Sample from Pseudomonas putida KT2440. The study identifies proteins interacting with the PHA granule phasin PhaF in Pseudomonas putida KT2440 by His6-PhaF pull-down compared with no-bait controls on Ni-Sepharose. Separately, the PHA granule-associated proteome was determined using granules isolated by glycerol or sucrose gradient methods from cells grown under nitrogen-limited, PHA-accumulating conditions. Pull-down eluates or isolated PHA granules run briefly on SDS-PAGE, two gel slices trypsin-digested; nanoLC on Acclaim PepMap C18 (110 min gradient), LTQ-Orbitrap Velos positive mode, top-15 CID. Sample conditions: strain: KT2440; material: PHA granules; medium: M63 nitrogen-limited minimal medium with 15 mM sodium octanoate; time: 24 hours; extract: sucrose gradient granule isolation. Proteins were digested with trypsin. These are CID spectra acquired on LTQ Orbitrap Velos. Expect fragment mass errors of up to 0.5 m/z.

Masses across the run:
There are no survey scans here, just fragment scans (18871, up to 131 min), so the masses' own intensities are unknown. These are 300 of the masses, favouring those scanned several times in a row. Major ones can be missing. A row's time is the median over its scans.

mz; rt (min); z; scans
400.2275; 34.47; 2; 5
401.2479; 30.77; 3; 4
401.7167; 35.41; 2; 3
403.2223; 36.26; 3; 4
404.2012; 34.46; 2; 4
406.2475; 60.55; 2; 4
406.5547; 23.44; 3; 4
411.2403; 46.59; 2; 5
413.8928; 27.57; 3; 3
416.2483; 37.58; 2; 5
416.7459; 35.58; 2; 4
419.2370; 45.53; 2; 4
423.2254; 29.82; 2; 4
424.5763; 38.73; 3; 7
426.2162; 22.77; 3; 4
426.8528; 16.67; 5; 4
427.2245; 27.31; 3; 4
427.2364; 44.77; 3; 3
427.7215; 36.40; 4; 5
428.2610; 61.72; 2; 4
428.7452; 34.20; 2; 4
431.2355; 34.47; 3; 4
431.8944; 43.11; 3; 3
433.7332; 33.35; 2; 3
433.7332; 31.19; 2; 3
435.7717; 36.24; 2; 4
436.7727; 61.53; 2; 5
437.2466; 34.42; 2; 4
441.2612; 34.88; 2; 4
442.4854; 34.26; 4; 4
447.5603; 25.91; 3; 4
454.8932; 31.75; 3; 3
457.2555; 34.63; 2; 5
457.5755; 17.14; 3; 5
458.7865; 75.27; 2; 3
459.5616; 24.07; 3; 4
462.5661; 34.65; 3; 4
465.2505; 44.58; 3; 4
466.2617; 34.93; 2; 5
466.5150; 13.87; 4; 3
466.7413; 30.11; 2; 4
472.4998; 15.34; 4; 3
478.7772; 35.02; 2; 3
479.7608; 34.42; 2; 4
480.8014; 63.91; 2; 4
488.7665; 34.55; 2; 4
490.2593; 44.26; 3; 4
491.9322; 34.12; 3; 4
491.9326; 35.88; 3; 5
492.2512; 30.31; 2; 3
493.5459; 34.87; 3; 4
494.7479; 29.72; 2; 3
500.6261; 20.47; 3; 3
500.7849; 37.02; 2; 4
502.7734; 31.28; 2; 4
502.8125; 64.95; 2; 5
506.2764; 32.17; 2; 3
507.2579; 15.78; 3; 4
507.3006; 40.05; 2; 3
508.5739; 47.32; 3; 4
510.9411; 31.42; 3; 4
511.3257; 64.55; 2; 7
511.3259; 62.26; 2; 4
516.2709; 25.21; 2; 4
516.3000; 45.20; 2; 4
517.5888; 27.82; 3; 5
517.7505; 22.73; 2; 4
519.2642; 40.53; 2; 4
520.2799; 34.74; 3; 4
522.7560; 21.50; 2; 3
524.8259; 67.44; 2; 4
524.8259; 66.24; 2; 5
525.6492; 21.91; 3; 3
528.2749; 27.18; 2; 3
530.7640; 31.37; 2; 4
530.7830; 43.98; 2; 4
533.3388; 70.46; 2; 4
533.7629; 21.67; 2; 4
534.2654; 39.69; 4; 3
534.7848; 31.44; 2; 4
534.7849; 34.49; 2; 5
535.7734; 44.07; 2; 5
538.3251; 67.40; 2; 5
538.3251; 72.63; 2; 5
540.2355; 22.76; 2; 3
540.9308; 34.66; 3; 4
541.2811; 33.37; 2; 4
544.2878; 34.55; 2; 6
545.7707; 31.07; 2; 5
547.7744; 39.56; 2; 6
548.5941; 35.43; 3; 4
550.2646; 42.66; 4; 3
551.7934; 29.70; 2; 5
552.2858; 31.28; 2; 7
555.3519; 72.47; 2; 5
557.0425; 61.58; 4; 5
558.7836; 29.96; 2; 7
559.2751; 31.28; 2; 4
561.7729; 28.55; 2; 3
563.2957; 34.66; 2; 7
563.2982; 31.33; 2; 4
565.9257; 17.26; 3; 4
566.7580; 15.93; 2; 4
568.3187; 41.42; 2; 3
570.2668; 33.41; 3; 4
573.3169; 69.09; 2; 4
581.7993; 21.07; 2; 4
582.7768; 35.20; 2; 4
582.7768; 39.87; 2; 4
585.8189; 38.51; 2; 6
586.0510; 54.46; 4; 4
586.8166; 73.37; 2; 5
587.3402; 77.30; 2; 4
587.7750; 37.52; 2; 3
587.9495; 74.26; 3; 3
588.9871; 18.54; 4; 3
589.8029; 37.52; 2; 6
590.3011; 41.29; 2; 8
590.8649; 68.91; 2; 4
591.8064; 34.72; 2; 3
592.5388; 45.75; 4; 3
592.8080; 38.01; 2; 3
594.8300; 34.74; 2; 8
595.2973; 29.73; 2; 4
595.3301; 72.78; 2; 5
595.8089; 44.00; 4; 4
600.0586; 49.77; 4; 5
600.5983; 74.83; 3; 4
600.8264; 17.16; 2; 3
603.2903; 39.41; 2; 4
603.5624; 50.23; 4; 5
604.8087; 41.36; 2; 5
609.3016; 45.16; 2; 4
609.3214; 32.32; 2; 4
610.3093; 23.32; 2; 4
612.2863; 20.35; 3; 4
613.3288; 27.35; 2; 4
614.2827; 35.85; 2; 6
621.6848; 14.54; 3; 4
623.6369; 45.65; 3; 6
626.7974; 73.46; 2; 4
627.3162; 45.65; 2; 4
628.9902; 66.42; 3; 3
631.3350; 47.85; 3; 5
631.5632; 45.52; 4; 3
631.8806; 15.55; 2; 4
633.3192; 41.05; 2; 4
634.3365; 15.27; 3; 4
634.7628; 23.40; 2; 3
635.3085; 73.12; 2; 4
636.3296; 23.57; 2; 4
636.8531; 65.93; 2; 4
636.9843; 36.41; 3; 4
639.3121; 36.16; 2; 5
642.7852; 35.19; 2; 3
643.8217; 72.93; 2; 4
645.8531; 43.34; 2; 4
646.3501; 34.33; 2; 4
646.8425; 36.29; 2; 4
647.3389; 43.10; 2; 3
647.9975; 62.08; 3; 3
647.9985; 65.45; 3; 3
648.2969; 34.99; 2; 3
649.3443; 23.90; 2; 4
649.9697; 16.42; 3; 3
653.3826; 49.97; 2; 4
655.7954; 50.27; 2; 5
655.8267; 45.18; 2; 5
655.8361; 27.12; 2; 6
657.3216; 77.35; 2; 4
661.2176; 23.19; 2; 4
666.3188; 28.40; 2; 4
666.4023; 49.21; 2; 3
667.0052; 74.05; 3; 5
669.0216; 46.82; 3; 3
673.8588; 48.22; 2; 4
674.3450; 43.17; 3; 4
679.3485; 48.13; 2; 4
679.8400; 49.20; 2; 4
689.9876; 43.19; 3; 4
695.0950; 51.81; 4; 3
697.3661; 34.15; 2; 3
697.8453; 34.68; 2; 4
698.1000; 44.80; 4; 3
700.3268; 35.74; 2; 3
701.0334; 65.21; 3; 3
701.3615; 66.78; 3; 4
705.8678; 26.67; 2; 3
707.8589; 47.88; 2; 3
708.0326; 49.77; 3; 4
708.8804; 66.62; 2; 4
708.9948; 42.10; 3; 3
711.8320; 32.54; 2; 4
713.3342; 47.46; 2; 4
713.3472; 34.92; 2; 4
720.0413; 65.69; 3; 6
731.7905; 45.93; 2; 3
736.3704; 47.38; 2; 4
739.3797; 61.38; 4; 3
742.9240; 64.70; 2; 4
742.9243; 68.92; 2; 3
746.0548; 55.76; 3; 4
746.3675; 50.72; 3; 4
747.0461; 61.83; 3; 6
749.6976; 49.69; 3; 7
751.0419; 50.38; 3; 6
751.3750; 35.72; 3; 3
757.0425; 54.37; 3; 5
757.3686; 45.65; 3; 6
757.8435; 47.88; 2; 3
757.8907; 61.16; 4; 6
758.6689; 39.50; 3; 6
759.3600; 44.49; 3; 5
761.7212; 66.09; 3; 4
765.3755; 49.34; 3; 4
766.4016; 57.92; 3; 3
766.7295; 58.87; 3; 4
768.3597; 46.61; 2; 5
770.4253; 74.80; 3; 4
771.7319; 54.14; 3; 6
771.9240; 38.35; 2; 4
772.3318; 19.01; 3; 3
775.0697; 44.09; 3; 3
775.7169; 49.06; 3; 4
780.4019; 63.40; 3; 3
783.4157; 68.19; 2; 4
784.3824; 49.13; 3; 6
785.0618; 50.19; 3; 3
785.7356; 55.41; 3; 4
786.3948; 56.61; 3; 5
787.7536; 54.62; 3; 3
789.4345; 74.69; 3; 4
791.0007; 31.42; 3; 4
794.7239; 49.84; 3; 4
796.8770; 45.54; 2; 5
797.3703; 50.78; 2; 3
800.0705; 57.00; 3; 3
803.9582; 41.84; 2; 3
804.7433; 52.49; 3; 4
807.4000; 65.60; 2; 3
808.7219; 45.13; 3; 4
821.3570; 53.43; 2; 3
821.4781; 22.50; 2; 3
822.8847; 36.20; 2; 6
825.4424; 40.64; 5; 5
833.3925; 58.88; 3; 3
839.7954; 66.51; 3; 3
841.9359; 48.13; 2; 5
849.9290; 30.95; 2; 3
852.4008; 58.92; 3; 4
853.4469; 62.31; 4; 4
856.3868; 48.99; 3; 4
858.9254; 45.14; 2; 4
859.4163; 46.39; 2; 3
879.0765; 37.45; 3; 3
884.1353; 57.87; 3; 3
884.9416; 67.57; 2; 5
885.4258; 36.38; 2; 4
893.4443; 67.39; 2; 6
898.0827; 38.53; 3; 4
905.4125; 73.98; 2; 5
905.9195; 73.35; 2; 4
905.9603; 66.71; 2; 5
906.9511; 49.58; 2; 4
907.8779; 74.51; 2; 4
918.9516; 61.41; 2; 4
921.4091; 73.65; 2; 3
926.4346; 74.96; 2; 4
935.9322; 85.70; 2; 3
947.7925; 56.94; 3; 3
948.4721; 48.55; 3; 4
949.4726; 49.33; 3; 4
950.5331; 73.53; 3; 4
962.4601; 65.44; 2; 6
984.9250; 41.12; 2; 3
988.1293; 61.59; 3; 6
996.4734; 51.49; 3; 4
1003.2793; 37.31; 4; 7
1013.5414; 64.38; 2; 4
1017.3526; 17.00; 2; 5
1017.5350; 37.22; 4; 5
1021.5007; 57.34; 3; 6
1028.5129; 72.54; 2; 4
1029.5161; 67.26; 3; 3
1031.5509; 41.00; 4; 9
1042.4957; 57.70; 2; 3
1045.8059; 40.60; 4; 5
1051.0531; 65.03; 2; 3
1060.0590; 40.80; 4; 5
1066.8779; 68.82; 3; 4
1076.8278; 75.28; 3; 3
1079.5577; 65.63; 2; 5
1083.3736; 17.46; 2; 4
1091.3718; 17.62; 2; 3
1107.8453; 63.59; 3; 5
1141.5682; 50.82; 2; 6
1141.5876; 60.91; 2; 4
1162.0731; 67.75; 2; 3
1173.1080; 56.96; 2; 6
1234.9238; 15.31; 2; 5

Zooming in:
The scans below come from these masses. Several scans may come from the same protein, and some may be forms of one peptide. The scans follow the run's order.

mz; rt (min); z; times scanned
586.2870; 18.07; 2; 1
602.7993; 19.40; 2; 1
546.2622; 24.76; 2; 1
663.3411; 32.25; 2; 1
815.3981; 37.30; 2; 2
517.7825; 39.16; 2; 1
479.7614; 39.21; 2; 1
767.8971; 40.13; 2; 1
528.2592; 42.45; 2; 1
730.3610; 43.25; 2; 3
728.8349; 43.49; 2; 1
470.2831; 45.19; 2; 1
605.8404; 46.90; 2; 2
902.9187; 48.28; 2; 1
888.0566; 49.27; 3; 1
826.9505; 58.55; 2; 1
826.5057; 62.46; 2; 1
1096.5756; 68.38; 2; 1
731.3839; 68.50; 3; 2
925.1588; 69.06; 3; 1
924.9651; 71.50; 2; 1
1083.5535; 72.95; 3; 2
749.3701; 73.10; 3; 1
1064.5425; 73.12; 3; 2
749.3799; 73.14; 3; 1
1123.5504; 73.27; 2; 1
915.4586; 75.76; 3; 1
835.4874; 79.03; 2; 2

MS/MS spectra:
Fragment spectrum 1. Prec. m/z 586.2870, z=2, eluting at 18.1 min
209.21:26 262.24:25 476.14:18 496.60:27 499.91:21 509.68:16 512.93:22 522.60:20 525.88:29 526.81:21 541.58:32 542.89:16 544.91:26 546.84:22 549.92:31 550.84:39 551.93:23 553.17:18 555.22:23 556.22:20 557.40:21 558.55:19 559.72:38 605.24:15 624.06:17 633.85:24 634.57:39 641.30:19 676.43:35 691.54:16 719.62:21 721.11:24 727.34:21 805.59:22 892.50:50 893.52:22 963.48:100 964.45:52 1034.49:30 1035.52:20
Best candidate: HAASEAETTVR
Reliability: secure, 99%
Protein: Chemotaxis protein CheA (cheA, Q88EW4)
Ions assigned: 209.21 (b2); 262.24 (b3-18); 476.14 (y4); 605.24 (y5); 676.43 (y6); 805.59 (y7); 892.50 (y8); 893.52 (y8 isotope); 963.48 (y9); 964.45 (y9 isotope); 1034.49 (y10); 1035.52 (y10 isotope)

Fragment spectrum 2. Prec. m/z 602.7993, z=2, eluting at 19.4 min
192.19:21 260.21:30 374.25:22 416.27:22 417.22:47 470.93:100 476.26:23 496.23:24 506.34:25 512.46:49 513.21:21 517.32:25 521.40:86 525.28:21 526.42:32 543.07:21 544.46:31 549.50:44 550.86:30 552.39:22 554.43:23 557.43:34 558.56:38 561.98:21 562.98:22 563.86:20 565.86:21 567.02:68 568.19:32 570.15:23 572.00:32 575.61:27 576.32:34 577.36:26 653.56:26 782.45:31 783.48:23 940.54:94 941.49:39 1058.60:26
Best candidate: YTGTEQQHLK
Reliability: probable, 95%
Protein: Ornithine carbamoyltransferase, catabolic (arcB, Q88P53)
Ions assigned: 260.21 (y2); 470.93 (y8^2); 521.40 (y9^2); 525.28 (y4); 552.39 (b5); 653.56 (y5); 782.45 (y6); 940.54 (y8); 941.49 (y8 isotope); 1058.60 (b9)

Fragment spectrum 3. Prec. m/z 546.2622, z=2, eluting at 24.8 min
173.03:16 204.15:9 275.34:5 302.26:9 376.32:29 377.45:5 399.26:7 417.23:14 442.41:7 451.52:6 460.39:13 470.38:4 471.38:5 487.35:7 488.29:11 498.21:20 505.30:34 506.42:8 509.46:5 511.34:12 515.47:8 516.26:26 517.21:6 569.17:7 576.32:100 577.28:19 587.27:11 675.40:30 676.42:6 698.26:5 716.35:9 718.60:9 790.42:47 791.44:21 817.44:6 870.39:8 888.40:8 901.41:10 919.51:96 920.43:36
Best candidate: [Gln->pyro-Glu]-QFDMAVLER
Reliability: uncertain, 60%
Other contenders: other, uncertain, 40%
Protein: tRNA sulfurtransferase (thiI, Q88CY4), if the peptide is right
Ions assigned: 399.26 (y3-18); 417.23 (y3); 487.35 (b4-18); 488.29 (b4-17); 505.30 (b4); 506.42 (b4 isotope); 516.26 (y4); 517.21 (y4 isotope); 576.32 (b5); 577.28 (b5 isotope); 587.27 (y5); 675.40 (b6); 676.42 (b6 isotope); 718.60 (y6)

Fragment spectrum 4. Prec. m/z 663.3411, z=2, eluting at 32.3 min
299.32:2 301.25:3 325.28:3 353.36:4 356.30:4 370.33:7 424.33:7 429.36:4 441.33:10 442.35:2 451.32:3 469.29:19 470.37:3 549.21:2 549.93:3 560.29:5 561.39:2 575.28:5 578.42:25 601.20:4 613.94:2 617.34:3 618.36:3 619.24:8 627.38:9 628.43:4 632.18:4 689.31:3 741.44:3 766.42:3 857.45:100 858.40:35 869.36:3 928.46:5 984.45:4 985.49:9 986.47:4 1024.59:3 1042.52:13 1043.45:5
Best candidate: VALGGAPAEANAER
Reliability: secure, 99%
Protein: 2-oxoadipate dioxygenase/decarboxylase (hglS, Q88CC1)
Ions assigned: 370.33 (a5); 429.36 (y8^2); 441.33 (a6); 451.32 (b6-18); 469.29 (b6); 470.37 (b6 isotope); 560.29 (y5); 561.39 (y5 isotope); 578.42 (y12^2); 613.94 (y13^2); 619.24 (b8-18); 689.31 (y6); 766.42 (b9); 857.45 (y8); 858.40 (y8 isotope); 928.46 (y9); 985.49 (y10); 986.47 (y10 isotope); 1024.59 (y11-18); 1042.52 (y11); 1043.45 (y11 isotope)

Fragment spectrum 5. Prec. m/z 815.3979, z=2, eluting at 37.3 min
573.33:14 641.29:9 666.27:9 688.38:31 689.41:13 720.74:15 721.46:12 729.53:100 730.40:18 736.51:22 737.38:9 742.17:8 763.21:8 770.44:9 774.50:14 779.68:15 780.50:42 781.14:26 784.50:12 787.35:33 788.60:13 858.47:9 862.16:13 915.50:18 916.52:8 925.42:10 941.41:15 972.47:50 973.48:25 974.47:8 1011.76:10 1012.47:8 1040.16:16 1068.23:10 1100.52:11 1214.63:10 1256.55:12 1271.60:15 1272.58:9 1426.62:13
Best candidate: TAWGNQGGAVDAQAVGK
Reliability: secure, 99%
Protein: Alcohol dehydrogenase cytochrome c subunit (adhB, Q88GU4)
Ions assigned: 573.33 (y6); 641.29 (b6-17); 688.38 (y7); 689.41 (y7 isotope); 729.53 (y15^2); 787.35 (y8); 858.47 (y9); 915.50 (y10); 916.52 (y10 isotope); 925.42 (b10-17); 972.47 (y11); 973.48 (y11 isotope); 1100.52 (y12); 1214.63 (y13); 1256.55 (b13); 1271.60 (y14); 1272.58 (y14 isotope); 1426.62 (b15)

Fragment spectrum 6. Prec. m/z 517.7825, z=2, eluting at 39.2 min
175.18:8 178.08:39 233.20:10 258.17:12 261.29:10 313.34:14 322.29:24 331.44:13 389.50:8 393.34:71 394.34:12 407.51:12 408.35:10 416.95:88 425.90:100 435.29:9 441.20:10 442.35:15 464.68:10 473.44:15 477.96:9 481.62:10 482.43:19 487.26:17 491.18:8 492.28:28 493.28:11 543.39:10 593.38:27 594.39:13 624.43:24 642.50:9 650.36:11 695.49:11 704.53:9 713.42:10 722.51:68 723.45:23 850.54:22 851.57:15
Best candidate: ALQETVAFR
Reliability: secure, 99%
Protein: 2-oxoadipate dioxygenase/decarboxylase (hglS, Q88CC1)
Ions assigned: 175.18 (y1); 313.34 (b3); 322.29 (y2); 393.34 (y3); 394.34 (y3 isotope); 416.95 (y7-18^2); 425.90 (y7^2); 442.35 (b4); 482.43 (y8^2); 492.28 (y4); 493.28 (y4 isotope); 543.39 (b5); 593.38 (y5); 594.39 (y5 isotope); 624.43 (b6-18); 642.50 (b6); 695.49 (b7-18); 713.42 (b7); 722.51 (y6); 723.45 (y6 isotope); 850.54 (y7); 851.57 (y7 isotope)

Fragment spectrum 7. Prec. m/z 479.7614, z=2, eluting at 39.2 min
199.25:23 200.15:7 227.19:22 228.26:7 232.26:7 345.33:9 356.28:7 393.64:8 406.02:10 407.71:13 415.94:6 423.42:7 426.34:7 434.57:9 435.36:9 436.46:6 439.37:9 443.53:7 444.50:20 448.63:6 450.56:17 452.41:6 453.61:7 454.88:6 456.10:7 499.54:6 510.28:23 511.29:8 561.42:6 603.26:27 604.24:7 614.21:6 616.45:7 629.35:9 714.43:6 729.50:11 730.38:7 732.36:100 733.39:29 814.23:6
Best candidate: LLEEELGR
Reliability: probable, 85%
Other contenders: other, outside chance, 15%
Protein: Methyltransferase type 11 domain-containing protein (PP_4143, Q88FF4)
Ions assigned: 199.25 (a2); 227.19 (b2); 232.26 (y2); 345.33 (y3); 356.28 (b3); 423.42 (y7^2); 603.26 (y5); 604.24 (y5 isotope); 614.21 (b5); 714.43 (y6-18); 732.36 (y6); 733.39 (y6 isotope)

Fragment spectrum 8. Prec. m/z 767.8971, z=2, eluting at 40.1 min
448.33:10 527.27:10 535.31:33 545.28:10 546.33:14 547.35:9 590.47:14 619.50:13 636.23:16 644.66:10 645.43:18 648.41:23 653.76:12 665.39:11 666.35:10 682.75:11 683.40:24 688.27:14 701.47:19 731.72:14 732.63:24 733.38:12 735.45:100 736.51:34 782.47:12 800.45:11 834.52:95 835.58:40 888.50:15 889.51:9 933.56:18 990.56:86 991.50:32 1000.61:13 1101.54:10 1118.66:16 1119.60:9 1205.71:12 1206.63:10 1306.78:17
Best candidate: VETSQGVVSLSSDVK
Reliability: secure, 99%
Protein: OsmY-related protein (PP_4707, Q88DW1)
Ions assigned: 448.33 (y4); 527.27 (b5-18); 535.31 (y5); 545.28 (b5); 648.41 (y6); 683.40 (b7-18); 701.47 (b7); 735.45 (y7); 736.51 (y7 isotope); 782.47 (b8-18); 800.45 (b8); 834.52 (y8); 835.58 (y8 isotope); 933.56 (y9); 990.56 (y10); 991.50 (y10 isotope); 1000.61 (b10); 1118.66 (y11); 1119.60 (y11 isotope); 1205.71 (y12); 1206.63 (y12 isotope); 1306.78 (y13)

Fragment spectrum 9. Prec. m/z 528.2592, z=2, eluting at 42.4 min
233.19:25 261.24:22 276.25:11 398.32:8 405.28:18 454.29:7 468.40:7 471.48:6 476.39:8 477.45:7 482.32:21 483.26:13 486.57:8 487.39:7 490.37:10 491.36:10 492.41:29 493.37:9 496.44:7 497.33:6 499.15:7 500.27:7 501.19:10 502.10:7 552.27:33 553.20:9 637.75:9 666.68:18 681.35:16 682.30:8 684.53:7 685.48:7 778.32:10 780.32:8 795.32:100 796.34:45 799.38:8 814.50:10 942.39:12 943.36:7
Best candidate: IFNEFETR
Reliability: secure, 99%
Protein: Glutathione S-transferase family protein (PP_2474, Q88K19)
Ions assigned: 233.19 (a2); 261.24 (b2); 276.25 (y2); 398.32 (y6^2); 405.28 (y3); 552.27 (y4); 553.20 (y4 isotope); 681.35 (y5); 682.30 (y5 isotope); 778.32 (y6-17); 780.32 (b6); 795.32 (y6); 796.34 (y6 isotope); 942.39 (y7); 943.36 (y7 isotope)

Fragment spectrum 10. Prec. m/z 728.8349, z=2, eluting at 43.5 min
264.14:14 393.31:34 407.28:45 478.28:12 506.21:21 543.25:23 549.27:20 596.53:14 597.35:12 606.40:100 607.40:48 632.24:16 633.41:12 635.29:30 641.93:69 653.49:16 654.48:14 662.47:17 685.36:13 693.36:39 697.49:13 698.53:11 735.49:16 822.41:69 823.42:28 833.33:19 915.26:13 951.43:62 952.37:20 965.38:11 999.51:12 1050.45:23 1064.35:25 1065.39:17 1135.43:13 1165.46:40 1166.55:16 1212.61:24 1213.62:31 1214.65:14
Best candidate: [Carbamidomethyl]-AYDVESEGGVAFR
Reliability: outside chance, 35%
Other contenders: AYD[Carbamidomethyl]VESEGGVAFR, outside chance, 25%; other, uncertain, 40%
Too few site-determining ions to place the modification firmly.
Protein: Thioredoxin peroxidase (tsaA, Q88NW9), if the peptide is right
Ions assigned, assuming the first: 264.14 (a2); 393.31 (y3); 407.28 (b3); 478.28 (a4); 506.21 (b4); 549.27 (y5); 606.40 (y6); 607.40 (y6 isotope); 635.29 (b5); 735.49 (y7); 822.41 (y8); 823.42 (y8 isotope); 833.33 (b7-18); 951.43 (y9); 952.37 (y9 isotope); 965.38 (b9); 1050.45 (y10); 1064.35 (b10); 1065.39 (b10 isotope); 1135.43 (b11); 1165.46 (y11); 1166.55 (y11 isotope)

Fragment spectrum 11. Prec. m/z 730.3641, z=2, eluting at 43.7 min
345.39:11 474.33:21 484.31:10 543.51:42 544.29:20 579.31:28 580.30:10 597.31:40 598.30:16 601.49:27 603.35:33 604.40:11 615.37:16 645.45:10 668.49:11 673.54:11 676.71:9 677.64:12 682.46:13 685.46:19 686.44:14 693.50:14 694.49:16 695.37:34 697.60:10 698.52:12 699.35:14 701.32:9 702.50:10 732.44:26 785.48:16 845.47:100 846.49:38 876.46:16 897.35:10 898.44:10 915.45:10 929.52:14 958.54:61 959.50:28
Against scan 7, the neutral mass is about 501.21 Da heavier. Shared peaks include that scan's y3, y5 and y6.
Best candidate: EEDKLLEEELGR
Reliability: secure, 99%
Protein: Methyltransferase type 11 domain-containing protein (PP_4143, Q88FF4)
Ions assigned: 345.39 (y3); 474.33 (y4); 484.31 (b4-18); 597.31 (b5-18); 601.49 (y10^2); 603.35 (y5); 604.40 (y5 isotope); 615.37 (b5); 732.44 (y6); 845.47 (y7); 846.49 (y7 isotope); 958.54 (y8); 959.50 (y8 isotope)

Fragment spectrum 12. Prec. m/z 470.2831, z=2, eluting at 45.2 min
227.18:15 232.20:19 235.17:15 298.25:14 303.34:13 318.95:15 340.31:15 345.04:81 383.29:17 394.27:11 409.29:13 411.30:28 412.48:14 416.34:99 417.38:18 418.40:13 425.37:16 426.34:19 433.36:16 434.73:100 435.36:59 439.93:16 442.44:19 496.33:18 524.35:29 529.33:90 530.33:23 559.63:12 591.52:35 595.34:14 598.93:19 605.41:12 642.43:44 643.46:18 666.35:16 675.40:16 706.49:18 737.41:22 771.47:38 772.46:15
Best candidate: APELIALGR
Reliability: secure, 99%
Protein: PNPLA domain-containing protein (PP_2305, Q88KI5)
Ions assigned: 232.20 (y2); 298.25 (b3); 411.30 (b4); 416.34 (y4); 417.38 (y4 isotope); 434.73 (y8^2); 496.33 (a5); 524.35 (b5); 529.33 (y5); 530.33 (y5 isotope); 595.34 (b6); 642.43 (y6); 643.46 (y6 isotope); 771.47 (y7); 772.46 (y7 isotope)

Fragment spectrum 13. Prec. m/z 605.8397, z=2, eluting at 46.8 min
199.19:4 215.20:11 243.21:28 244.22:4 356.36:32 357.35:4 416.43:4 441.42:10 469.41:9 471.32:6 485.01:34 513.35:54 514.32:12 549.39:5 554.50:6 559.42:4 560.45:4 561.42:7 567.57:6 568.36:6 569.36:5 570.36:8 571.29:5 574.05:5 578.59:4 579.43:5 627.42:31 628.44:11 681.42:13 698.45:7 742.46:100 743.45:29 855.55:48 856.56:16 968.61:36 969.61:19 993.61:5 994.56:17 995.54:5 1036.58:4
Best candidate: LELIDNPQLR
Reliability: secure, 99%
Protein: 2-oxoadipate dioxygenase/decarboxylase (hglS, Q88CC1)
Ions assigned: 215.20 (a2); 243.21 (b2); 356.36 (b3); 357.35 (b3 isotope); 416.43 (y3); 441.42 (a4); 469.41 (b4); 485.01 (y8^2); 513.35 (y4); 514.32 (y4 isotope); 549.39 (y9^2); 627.42 (y5); 628.44 (y5 isotope); 681.42 (b6-17); 698.45 (b6); 742.46 (y6); 743.45 (y6 isotope); 855.55 (y7); 856.56 (y7 isotope); 968.61 (y8); 969.61 (y8 isotope); 1036.58 (b9)

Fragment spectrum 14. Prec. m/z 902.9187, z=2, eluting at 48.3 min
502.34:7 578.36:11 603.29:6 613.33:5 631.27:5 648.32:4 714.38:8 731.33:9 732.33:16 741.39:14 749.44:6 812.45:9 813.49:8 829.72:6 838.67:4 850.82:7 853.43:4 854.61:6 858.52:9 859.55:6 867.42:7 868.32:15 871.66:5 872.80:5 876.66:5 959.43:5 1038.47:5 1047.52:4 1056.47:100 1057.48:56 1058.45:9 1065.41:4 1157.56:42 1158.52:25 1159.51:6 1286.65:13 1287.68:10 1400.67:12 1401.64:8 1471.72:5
Best candidate: IGYANETPFAYTGTDGK
Reliability: secure, 99%
Protein: Amino acid ABC transporter, periplasmic amino acid-binding protein (PP_4428, Q88EM6)
Ions assigned: 502.34 (b5-17); 578.36 (y6); 631.27 (b6-17); 648.32 (b6); 731.33 (b7-18); 732.33 (b7-17); 741.39 (y7); 749.44 (b7); 812.45 (y8); 959.43 (y9); 1038.47 (y10-18); 1047.52 (b10-17); 1056.47 (y10); 1057.48 (y10 isotope); 1157.56 (y11); 1158.52 (y11 isotope); 1286.65 (y12); 1287.68 (y12 isotope); 1400.67 (y13); 1401.64 (y13 isotope); 1471.72 (y14)

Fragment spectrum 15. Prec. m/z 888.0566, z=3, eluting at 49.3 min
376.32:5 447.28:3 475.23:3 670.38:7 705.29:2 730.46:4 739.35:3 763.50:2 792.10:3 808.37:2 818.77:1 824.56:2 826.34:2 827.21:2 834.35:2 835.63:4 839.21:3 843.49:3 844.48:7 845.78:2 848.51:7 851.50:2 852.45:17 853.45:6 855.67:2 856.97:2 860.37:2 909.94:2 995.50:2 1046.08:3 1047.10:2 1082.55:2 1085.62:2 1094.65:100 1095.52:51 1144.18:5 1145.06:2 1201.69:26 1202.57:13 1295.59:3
Best candidate: FIDVPYETDEEREC[Carbamidomethyl]AEGVGGYAR
Reliability: probable, 90%
Protein: NAD(P) transhydrogenase subunit alpha part 1 (pntAA, A0A140FVX4)
Ions assigned: 376.32 (b3); 447.28 (a4); 475.23 (b4); 792.10 (y14^2); 808.37 (y8); 839.21 (y22^3); 1046.08 (y18^2); 1094.65 (y19^2); 1144.18 (y20^2); 1201.69 (y21^2)

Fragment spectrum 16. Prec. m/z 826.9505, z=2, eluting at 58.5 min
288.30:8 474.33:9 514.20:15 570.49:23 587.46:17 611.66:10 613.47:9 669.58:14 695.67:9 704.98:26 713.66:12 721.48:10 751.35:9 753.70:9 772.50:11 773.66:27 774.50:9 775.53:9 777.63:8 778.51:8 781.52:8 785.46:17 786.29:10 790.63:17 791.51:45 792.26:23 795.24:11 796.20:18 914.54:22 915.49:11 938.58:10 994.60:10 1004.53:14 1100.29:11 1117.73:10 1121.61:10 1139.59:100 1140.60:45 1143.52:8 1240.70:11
Best candidate: LLADTPQTPELWLR
Reliability: secure, 99%
Protein: Inactive transglutaminase fused to 7 transmembrane helices (PP_2331, Q88KF9)
Ions assigned: 288.30 (y2); 474.33 (y3); 514.20 (b5); 570.49 (y9^2 or y4-17); 587.46 (y4); 721.48 (b7-18); 914.54 (y7); 915.49 (y7 isotope); 1121.61 (y9-18); 1139.59 (y9); 1140.60 (y9 isotope); 1240.70 (y10)

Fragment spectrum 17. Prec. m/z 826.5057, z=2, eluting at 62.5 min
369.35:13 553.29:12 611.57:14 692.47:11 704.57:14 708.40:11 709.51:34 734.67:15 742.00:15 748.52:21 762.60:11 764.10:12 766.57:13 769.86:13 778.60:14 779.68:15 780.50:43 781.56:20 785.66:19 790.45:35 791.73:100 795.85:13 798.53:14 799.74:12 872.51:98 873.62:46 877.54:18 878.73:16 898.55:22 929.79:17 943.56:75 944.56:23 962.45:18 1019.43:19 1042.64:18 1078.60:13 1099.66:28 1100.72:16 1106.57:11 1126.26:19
Best candidate: VLVLGAGVAGLQAIATAK
Reliability: probable, 90%
Protein: NAD(P) transhydrogenase subunit alpha part 1 (pntAA, A0A140FVX4)
Ions assigned: 553.29 (b6); 709.51 (b8); 780.50 (b9); 781.56 (b9 isotope); 798.53 (y8-17); 872.51 (y9); 873.62 (y9 isotope); 943.56 (y10); 944.56 (y10 isotope); 1042.64 (y11); 1078.60 (b12); 1099.66 (y12); 1100.72 (y12 isotope)

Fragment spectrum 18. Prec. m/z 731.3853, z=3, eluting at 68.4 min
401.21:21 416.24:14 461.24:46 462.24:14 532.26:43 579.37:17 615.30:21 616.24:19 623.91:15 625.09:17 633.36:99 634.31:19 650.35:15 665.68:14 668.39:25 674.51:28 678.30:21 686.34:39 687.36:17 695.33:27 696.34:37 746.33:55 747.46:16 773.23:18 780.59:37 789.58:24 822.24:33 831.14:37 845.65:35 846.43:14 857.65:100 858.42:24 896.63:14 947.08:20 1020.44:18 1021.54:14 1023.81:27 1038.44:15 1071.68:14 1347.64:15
Best candidate: EGITTLASGLQFEVLTAGEGAK
Reliability: secure, 99%
Protein: Peptidyl-prolyl cis-trans isomerase (fklB-I, Q88Q14)
Ions assigned: 401.21 (b4); 461.24 (y5); 462.24 (y5 isotope); 532.26 (y6); 615.30 (b6); 633.36 (y7); 634.31 (y7 isotope); 668.39 (b7-18); 674.51 (b13^2); 686.34 (b7); 687.36 (b7 isotope); 746.33 (y8); 747.46 (y8 isotope); 780.59 (b15^2); 789.58 (y16^2); 822.24 (b16-18^2); 831.14 (b16^2); 845.65 (y9 or y17^2); 857.65 (b17-18^2); 896.63 (y18^2); 947.08 (y19^2); 1023.81 (b21^2); 1071.68 (b11); 1347.64 (b13)

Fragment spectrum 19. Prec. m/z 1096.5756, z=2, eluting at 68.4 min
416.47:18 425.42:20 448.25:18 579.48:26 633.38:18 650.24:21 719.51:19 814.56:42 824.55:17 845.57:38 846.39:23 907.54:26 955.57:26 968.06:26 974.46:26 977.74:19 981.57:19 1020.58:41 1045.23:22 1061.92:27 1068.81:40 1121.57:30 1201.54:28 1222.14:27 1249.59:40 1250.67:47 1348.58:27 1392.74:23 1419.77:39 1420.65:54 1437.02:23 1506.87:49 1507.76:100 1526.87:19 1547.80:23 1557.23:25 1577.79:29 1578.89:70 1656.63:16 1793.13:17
Best candidate: EGITTLASGLQFEVLTAGEGAK
Reliability: probable, 90%
Protein: Peptidyl-prolyl cis-trans isomerase (fklB-I, Q88Q14)
Ions assigned: 633.38 (y7); 845.57 (y9); 846.39 (y9 isotope); 974.46 (y10); 1121.57 (y11); 1201.54 (b12-17); 1249.59 (y12); 1419.77 (y14); 1506.87 (y15); 1577.79 (y16)

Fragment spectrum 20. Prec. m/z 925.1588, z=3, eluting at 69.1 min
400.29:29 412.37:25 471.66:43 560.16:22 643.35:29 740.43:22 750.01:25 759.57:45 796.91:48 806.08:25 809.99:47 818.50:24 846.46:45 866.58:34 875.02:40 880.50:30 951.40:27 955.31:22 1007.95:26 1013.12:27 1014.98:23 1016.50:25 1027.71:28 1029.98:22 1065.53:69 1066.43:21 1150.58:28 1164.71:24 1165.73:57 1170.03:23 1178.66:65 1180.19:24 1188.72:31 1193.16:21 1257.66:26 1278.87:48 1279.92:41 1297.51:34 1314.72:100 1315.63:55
Best candidate: KAPDFTVPAVLGNGEIVDSFNLASAIK
Reliability: probable, 90%
Protein: Thioredoxin peroxidase (tsaA, Q88NW9)
Ions assigned: 400.29 (y4-18); 412.37 (b4); 643.35 (b6-17); 759.57 (b7); 1007.95 (y20^2); 1029.98 (b20^2); 1065.53 (y10); 1066.43 (y10 isotope); 1164.71 (y11); 1178.66 (b23^2); 1257.66 (b25^2)

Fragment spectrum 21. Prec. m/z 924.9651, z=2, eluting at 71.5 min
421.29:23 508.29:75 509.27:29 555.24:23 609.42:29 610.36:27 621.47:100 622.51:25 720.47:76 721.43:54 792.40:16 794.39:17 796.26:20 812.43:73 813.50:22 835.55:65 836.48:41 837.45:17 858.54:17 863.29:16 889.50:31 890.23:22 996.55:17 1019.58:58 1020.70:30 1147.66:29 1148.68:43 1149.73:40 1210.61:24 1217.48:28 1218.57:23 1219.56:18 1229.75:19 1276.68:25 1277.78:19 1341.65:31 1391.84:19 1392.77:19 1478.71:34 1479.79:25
Best candidate: EQLSDQEIADVLSFVR
Reliability: secure, 99%
Protein: Alcohol dehydrogenase cytochrome c subunit (adhB, Q88GU4)
Ions assigned: 421.29 (y3); 508.29 (y4); 509.27 (y4 isotope); 555.24 (b5-18); 621.47 (y5); 622.51 (y5 isotope); 720.47 (y6); 812.43 (b7-18); 813.50 (b7-18 isotope); 835.55 (y7); 836.48 (y7 isotope); 889.50 (y8-17); 996.55 (b9-18); 1019.58 (y9); 1020.70 (y9 isotope); 1148.68 (y10); 1210.61 (b11-18); 1276.68 (y11); 1277.78 (y11 isotope); 1341.65 (b12); 1391.84 (y12); 1392.77 (y12 isotope); 1478.71 (y13); 1479.79 (y13 isotope)

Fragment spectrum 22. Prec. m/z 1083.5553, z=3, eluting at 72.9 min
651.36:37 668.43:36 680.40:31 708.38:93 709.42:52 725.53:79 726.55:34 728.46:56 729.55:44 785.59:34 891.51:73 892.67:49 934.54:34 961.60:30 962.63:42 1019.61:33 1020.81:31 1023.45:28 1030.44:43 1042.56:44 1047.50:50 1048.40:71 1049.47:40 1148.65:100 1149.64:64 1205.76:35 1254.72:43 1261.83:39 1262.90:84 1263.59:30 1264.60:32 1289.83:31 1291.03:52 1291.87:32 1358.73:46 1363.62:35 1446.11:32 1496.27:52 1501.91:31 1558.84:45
Best candidate: [Carbamidomethyl]-GAGLNAAIPDSAYEAVGASLGSAADAYGAQLVLK
Reliability: outside chance, 20%
Other contenders: GAGLNAAIPDSAYE[Carbamidomethyl]AVGASLGSAADAYGAQLVLK, outside chance, 10%; GAGLNAAIPD[Carbamidomethyl]SAYEAVGASLGSAADAYGAQLVLK, outside chance, 5%; other, favoured, 65%
Too few site-determining ions to place the modification firmly.
Protein: NAD(P) transhydrogenase subunit alpha part 1 (pntAA, A0A140FVX4), if the peptide is right
Ions assigned, assuming the first: 725.53 (b8); 726.55 (b8 isotope); 728.46 (y7); 891.51 (y8); 892.67 (y8 isotope); 962.63 (y9); 1148.65 (y11); 1149.64 (y11 isotope); 1262.90 (y26^2); 1289.83 (b28^2); 1363.62 (y14); 1446.11 (b31^2)

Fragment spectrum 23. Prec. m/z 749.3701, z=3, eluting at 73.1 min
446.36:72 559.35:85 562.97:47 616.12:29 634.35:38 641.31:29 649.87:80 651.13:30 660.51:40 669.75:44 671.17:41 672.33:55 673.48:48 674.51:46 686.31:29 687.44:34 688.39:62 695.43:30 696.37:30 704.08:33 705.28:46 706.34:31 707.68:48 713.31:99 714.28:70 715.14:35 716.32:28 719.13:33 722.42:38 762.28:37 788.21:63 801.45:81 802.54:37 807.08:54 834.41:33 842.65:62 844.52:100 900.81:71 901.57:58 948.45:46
Best candidate: TDQAFAQADPDWVELISLAR
Reliability: secure, 99%
Protein: Methyltransferase type 11 domain-containing protein (PP_4143, Q88FF4)
Ions assigned: 446.36 (y4); 559.35 (y5); 616.12 (b6-18); 634.35 (b6); 641.31 (y11-18^2 or y11-17^2); 649.87 (y11^2); 672.33 (y6); 707.68 (y12^2); 762.28 (b7); 788.21 (b14^2); 801.45 (y7); 802.54 (y7 isotope); 807.08 (y14^2); 842.65 (y15^2); 844.52 (b15^2); 900.81 (y8 or b16^2); 948.45 (b9)

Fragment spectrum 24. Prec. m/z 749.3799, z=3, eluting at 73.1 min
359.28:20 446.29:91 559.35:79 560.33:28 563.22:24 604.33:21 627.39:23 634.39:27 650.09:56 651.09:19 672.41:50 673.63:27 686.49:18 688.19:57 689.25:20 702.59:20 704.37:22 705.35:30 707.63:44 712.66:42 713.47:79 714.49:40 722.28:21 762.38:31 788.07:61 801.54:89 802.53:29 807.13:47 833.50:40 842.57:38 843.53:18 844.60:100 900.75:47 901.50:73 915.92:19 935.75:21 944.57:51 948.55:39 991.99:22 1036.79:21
Same precursor as scan 23 and at about the same time. The peaks in common include that scan's y4, y5, y6, y7, y11^2, y12^2, y14^2 and y15^2.
Best candidate: TDQAFAQADPDWVELISLAR
Reliability: probable, 90%
Protein: Methyltransferase type 11 domain-containing protein (PP_4143, Q88FF4)
Ions assigned: 359.28 (y3); 446.29 (y4); 559.35 (y5); 560.33 (y5 isotope); 563.22 (b5); 634.39 (b6); 650.09 (y11^2); 672.41 (y6); 707.63 (y12^2); 762.38 (b7); 788.07 (b14^2); 801.54 (y7); 802.53 (y7 isotope); 807.13 (y14^2); 833.50 (b8); 842.57 (y15^2); 844.60 (b15^2); 900.75 (y8); 915.92 (y16^2); 935.75 (b17-18^2); 944.57 (b17^2); 948.55 (b9); 991.99 (b18-18^2); 1036.79 (b19^2)

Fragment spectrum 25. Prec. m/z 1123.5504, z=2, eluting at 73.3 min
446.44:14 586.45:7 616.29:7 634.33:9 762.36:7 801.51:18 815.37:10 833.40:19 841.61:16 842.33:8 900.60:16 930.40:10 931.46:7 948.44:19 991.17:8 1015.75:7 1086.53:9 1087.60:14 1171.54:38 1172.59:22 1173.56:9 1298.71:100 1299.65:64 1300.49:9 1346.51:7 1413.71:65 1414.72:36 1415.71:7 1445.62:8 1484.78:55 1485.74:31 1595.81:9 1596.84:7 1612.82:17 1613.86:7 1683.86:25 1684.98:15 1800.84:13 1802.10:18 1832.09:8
The same neutral mass as scan 23, in a different charge state and at about the same time. Recurring here: scan 23's b6, b7, b9, y4, y7 and y15^2.
Best candidate: TDQAFAQADPDWVELISLAR
Reliability: secure, 99%
Protein: Methyltransferase type 11 domain-containing protein (PP_4143, Q88FF4)
Ions assigned: 446.44 (y4); 616.29 (b6-18); 634.33 (b6); 762.36 (b7); 801.51 (y7); 815.37 (b8-18); 833.40 (b8); 842.33 (y15^2); 900.60 (y8); 930.40 (b9-18); 948.44 (b9); 1015.75 (y18^2); 1086.53 (y9); 1298.71 (y11); 1299.65 (y11 isotope); 1346.51 (b12); 1413.71 (y12); 1414.72 (y12 isotope); 1445.62 (b13); 1484.78 (y13); 1485.74 (y13 isotope); 1595.81 (y14-17); 1596.84 (y14-17 isotope); 1612.82 (y14); 1613.86 (y14 isotope); 1683.86 (y15); 1684.98 (y15 isotope); 1800.84 (b16)

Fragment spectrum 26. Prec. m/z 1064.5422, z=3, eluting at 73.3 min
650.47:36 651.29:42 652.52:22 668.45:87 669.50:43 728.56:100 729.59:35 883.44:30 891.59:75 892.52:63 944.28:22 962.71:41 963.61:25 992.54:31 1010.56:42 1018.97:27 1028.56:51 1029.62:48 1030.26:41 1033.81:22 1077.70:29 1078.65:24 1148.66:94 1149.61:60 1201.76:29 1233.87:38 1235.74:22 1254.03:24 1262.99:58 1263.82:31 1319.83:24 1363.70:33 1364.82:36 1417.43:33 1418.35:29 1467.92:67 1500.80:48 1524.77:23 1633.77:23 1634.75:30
Best candidate: GAGLNAAIPDSAYEAVGASLGSAADAYGAQLVLK
Reliability: probable, 90%
Protein: NAD(P) transhydrogenase subunit alpha part 1 (pntAA, A0A140FVX4)
Ions assigned: 650.47 (b8-18); 668.45 (b8); 669.50 (b8 isotope); 728.56 (y7); 729.59 (y7 isotope); 891.59 (y8); 962.71 (y9); 963.61 (y9 isotope); 1077.70 (y10); 1078.65 (y10 isotope); 1148.66 (y11); 1149.61 (y11 isotope); 1201.76 (y12-18 or b13); 1254.03 (y26-18^2 or y26-17^2); 1262.99 (y26^2); 1363.70 (y14); 1417.43 (b31^2); 1500.80 (b16)

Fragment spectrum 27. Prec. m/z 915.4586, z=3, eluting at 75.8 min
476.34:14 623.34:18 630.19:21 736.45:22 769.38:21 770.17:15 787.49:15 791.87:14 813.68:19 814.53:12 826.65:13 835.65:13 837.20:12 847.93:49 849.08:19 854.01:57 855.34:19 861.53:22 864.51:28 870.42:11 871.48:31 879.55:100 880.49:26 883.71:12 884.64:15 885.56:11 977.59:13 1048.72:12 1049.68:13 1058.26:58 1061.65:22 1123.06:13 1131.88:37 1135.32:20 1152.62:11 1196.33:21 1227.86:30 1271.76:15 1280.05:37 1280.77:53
Best candidate: GQPAEFPVGGVIAGWTEALQLM[Oxidation]NAGSK
Reliability: secure, 99%
Protein: Peptidyl-prolyl cis-trans isomerase (fklB-I, Q88Q14)
Ions assigned: 476.34 (y5); 623.34 (y6); 736.45 (y7); 864.51 (y8); 884.64 (b18^2); 977.59 (y9); 1048.72 (y10); 1058.26 (y21^2); 1061.65 (b21^2); 1131.88 (y22^2); 1135.32 (b22^2); 1152.62 (b12); 1196.33 (y23^2); 1227.86 (b24^2); 1280.05 (y25^2); 1280.77 (b14)

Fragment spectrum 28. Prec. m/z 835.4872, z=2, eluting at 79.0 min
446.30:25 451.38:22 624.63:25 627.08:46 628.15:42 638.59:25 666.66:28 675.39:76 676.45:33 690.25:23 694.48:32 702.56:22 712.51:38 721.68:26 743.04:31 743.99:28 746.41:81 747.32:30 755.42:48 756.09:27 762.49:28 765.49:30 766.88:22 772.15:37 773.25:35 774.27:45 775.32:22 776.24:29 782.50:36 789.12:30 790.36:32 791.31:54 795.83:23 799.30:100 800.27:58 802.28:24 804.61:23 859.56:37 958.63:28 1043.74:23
Best candidate: VSLADLIVLAGTAAVEK
Reliability: probable, 90%
Protein: Catalase-peroxidase (katG, Q88GQ0)
Ions assigned: 446.30 (y4); 675.39 (y7); 676.45 (y7 isotope); 694.48 (b7-18); 712.51 (b7); 746.41 (y8); 747.32 (y8 isotope); 859.56 (y9); 958.63 (y10)

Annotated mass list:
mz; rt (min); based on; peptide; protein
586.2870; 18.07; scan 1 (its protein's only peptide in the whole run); HAASEAETTVR; cheA (rests on one peptide)
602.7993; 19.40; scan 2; YTGTEQQHLK; arcB
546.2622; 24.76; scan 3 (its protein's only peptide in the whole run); [Gln->pyro-Glu]-QFDMAVLER (uncertain); thiI, if the peptide is right (rests on one peptide)
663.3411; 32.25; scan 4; VALGGAPAEANAER; hglS
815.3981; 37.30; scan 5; TAWGNQGGAVDAQAVGK; adhB
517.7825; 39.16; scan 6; ALQETVAFR; hglS
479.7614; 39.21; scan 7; LLEEELGR; Methyltransferase type 11 domain-containing protein (Q88FF4)
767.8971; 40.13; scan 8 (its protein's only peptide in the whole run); VETSQGVVSLSSDVK; OsmY-related protein (Q88DW1) (rests on one peptide)
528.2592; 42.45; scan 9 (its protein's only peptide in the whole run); IFNEFETR; Glutathione S-transferase family protein (Q88K19) (rests on one peptide)
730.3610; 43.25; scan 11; EEDKLLEEELGR; Methyltransferase type 11 domain-containing protein (Q88FF4)
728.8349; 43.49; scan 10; [Carbamidomethyl]-AYDVESEGGVAFR (only a guess); tsaA, if the peptide is right
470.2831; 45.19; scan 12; APELIALGR; PNPLA domain-containing protein (Q88KI5)
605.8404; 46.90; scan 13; LELIDNPQLR; hglS
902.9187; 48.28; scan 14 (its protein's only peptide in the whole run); IGYANETPFAYTGTDGK; Amino acid ABC transporter, periplasmic amino acid-binding protein (Q88EM6) (rests on one peptide)
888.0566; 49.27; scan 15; FIDVPYETDEEREC[Carbamidomethyl]AEGVGGYAR; pntAA
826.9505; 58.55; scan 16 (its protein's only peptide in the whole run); LLADTPQTPELWLR; Inactive transglutaminase fused to 7 transmembrane helices (Q88KF9) (rests on one peptide)
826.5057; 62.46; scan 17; VLVLGAGVAGLQAIATAK; pntAA
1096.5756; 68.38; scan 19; EGITTLASGLQFEVLTAGEGAK; fklB-I
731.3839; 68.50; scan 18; EGITTLASGLQFEVLTAGEGAK; fklB-I
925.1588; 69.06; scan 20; KAPDFTVPAVLGNGEIVDSFNLASAIK; tsaA
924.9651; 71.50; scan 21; EQLSDQEIADVLSFVR; adhB
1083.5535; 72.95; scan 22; [Carbamidomethyl]-GAGLNAAIPDSAYEAVGASLGSAADAYGAQLVLK (only a guess); pntAA, if the peptide is right
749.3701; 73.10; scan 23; TDQAFAQADPDWVELISLAR; Methyltransferase type 11 domain-containing protein (Q88FF4)
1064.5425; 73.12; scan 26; GAGLNAAIPDSAYEAVGASLGSAADAYGAQLVLK; pntAA
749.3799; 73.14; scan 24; TDQAFAQADPDWVELISLAR; Methyltransferase type 11 domain-containing protein (Q88FF4)
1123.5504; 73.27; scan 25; TDQAFAQADPDWVELISLAR; Methyltransferase type 11 domain-containing protein (Q88FF4)
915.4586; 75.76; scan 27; GQPAEFPVGGVIAGWTEALQLM[Oxidation]NAGSK; fklB-I
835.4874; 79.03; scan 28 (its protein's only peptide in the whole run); VSLADLIVLAGTAAVEK; katG (rests on one peptide)

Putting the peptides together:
- Scans 4, 6 and 13: 3 peptides of 2-oxoadipate dioxygenase/decarboxylase (hglS, Q88CC1). These scans cover residues 135-144, 271-279 and 319-332 of its 464 residues.
- Scans 5 and 21: 2 peptides of Alcohol dehydrogenase cytochrome c subunit (adhB, Q88GU4). These scans cover residues 397-429 of its 447 residues.
- Scans 7, 11, 23, 24 and 25: 3 peptides of Methyltransferase type 11 domain-containing protein (PP_4143, Q88FF4). These scans cover residues 11-30 and 44-55 of its 266 residues.
- Scans 15, 17 and 26: 3 peptides of NAD(P) transhydrogenase subunit alpha part 1 (pntAA, A0A140FVX4). These scans cover residues 38-71, 167-184 and 210-232 of its 373 residues. Scan 22 may belong here too.
- Scans 18, 19 and 27: 2 peptides of Peptidyl-prolyl cis-trans isomerase (fklB-I, Q88Q14). These scans cover residues 95-116 and 144-170 of its 205 residues.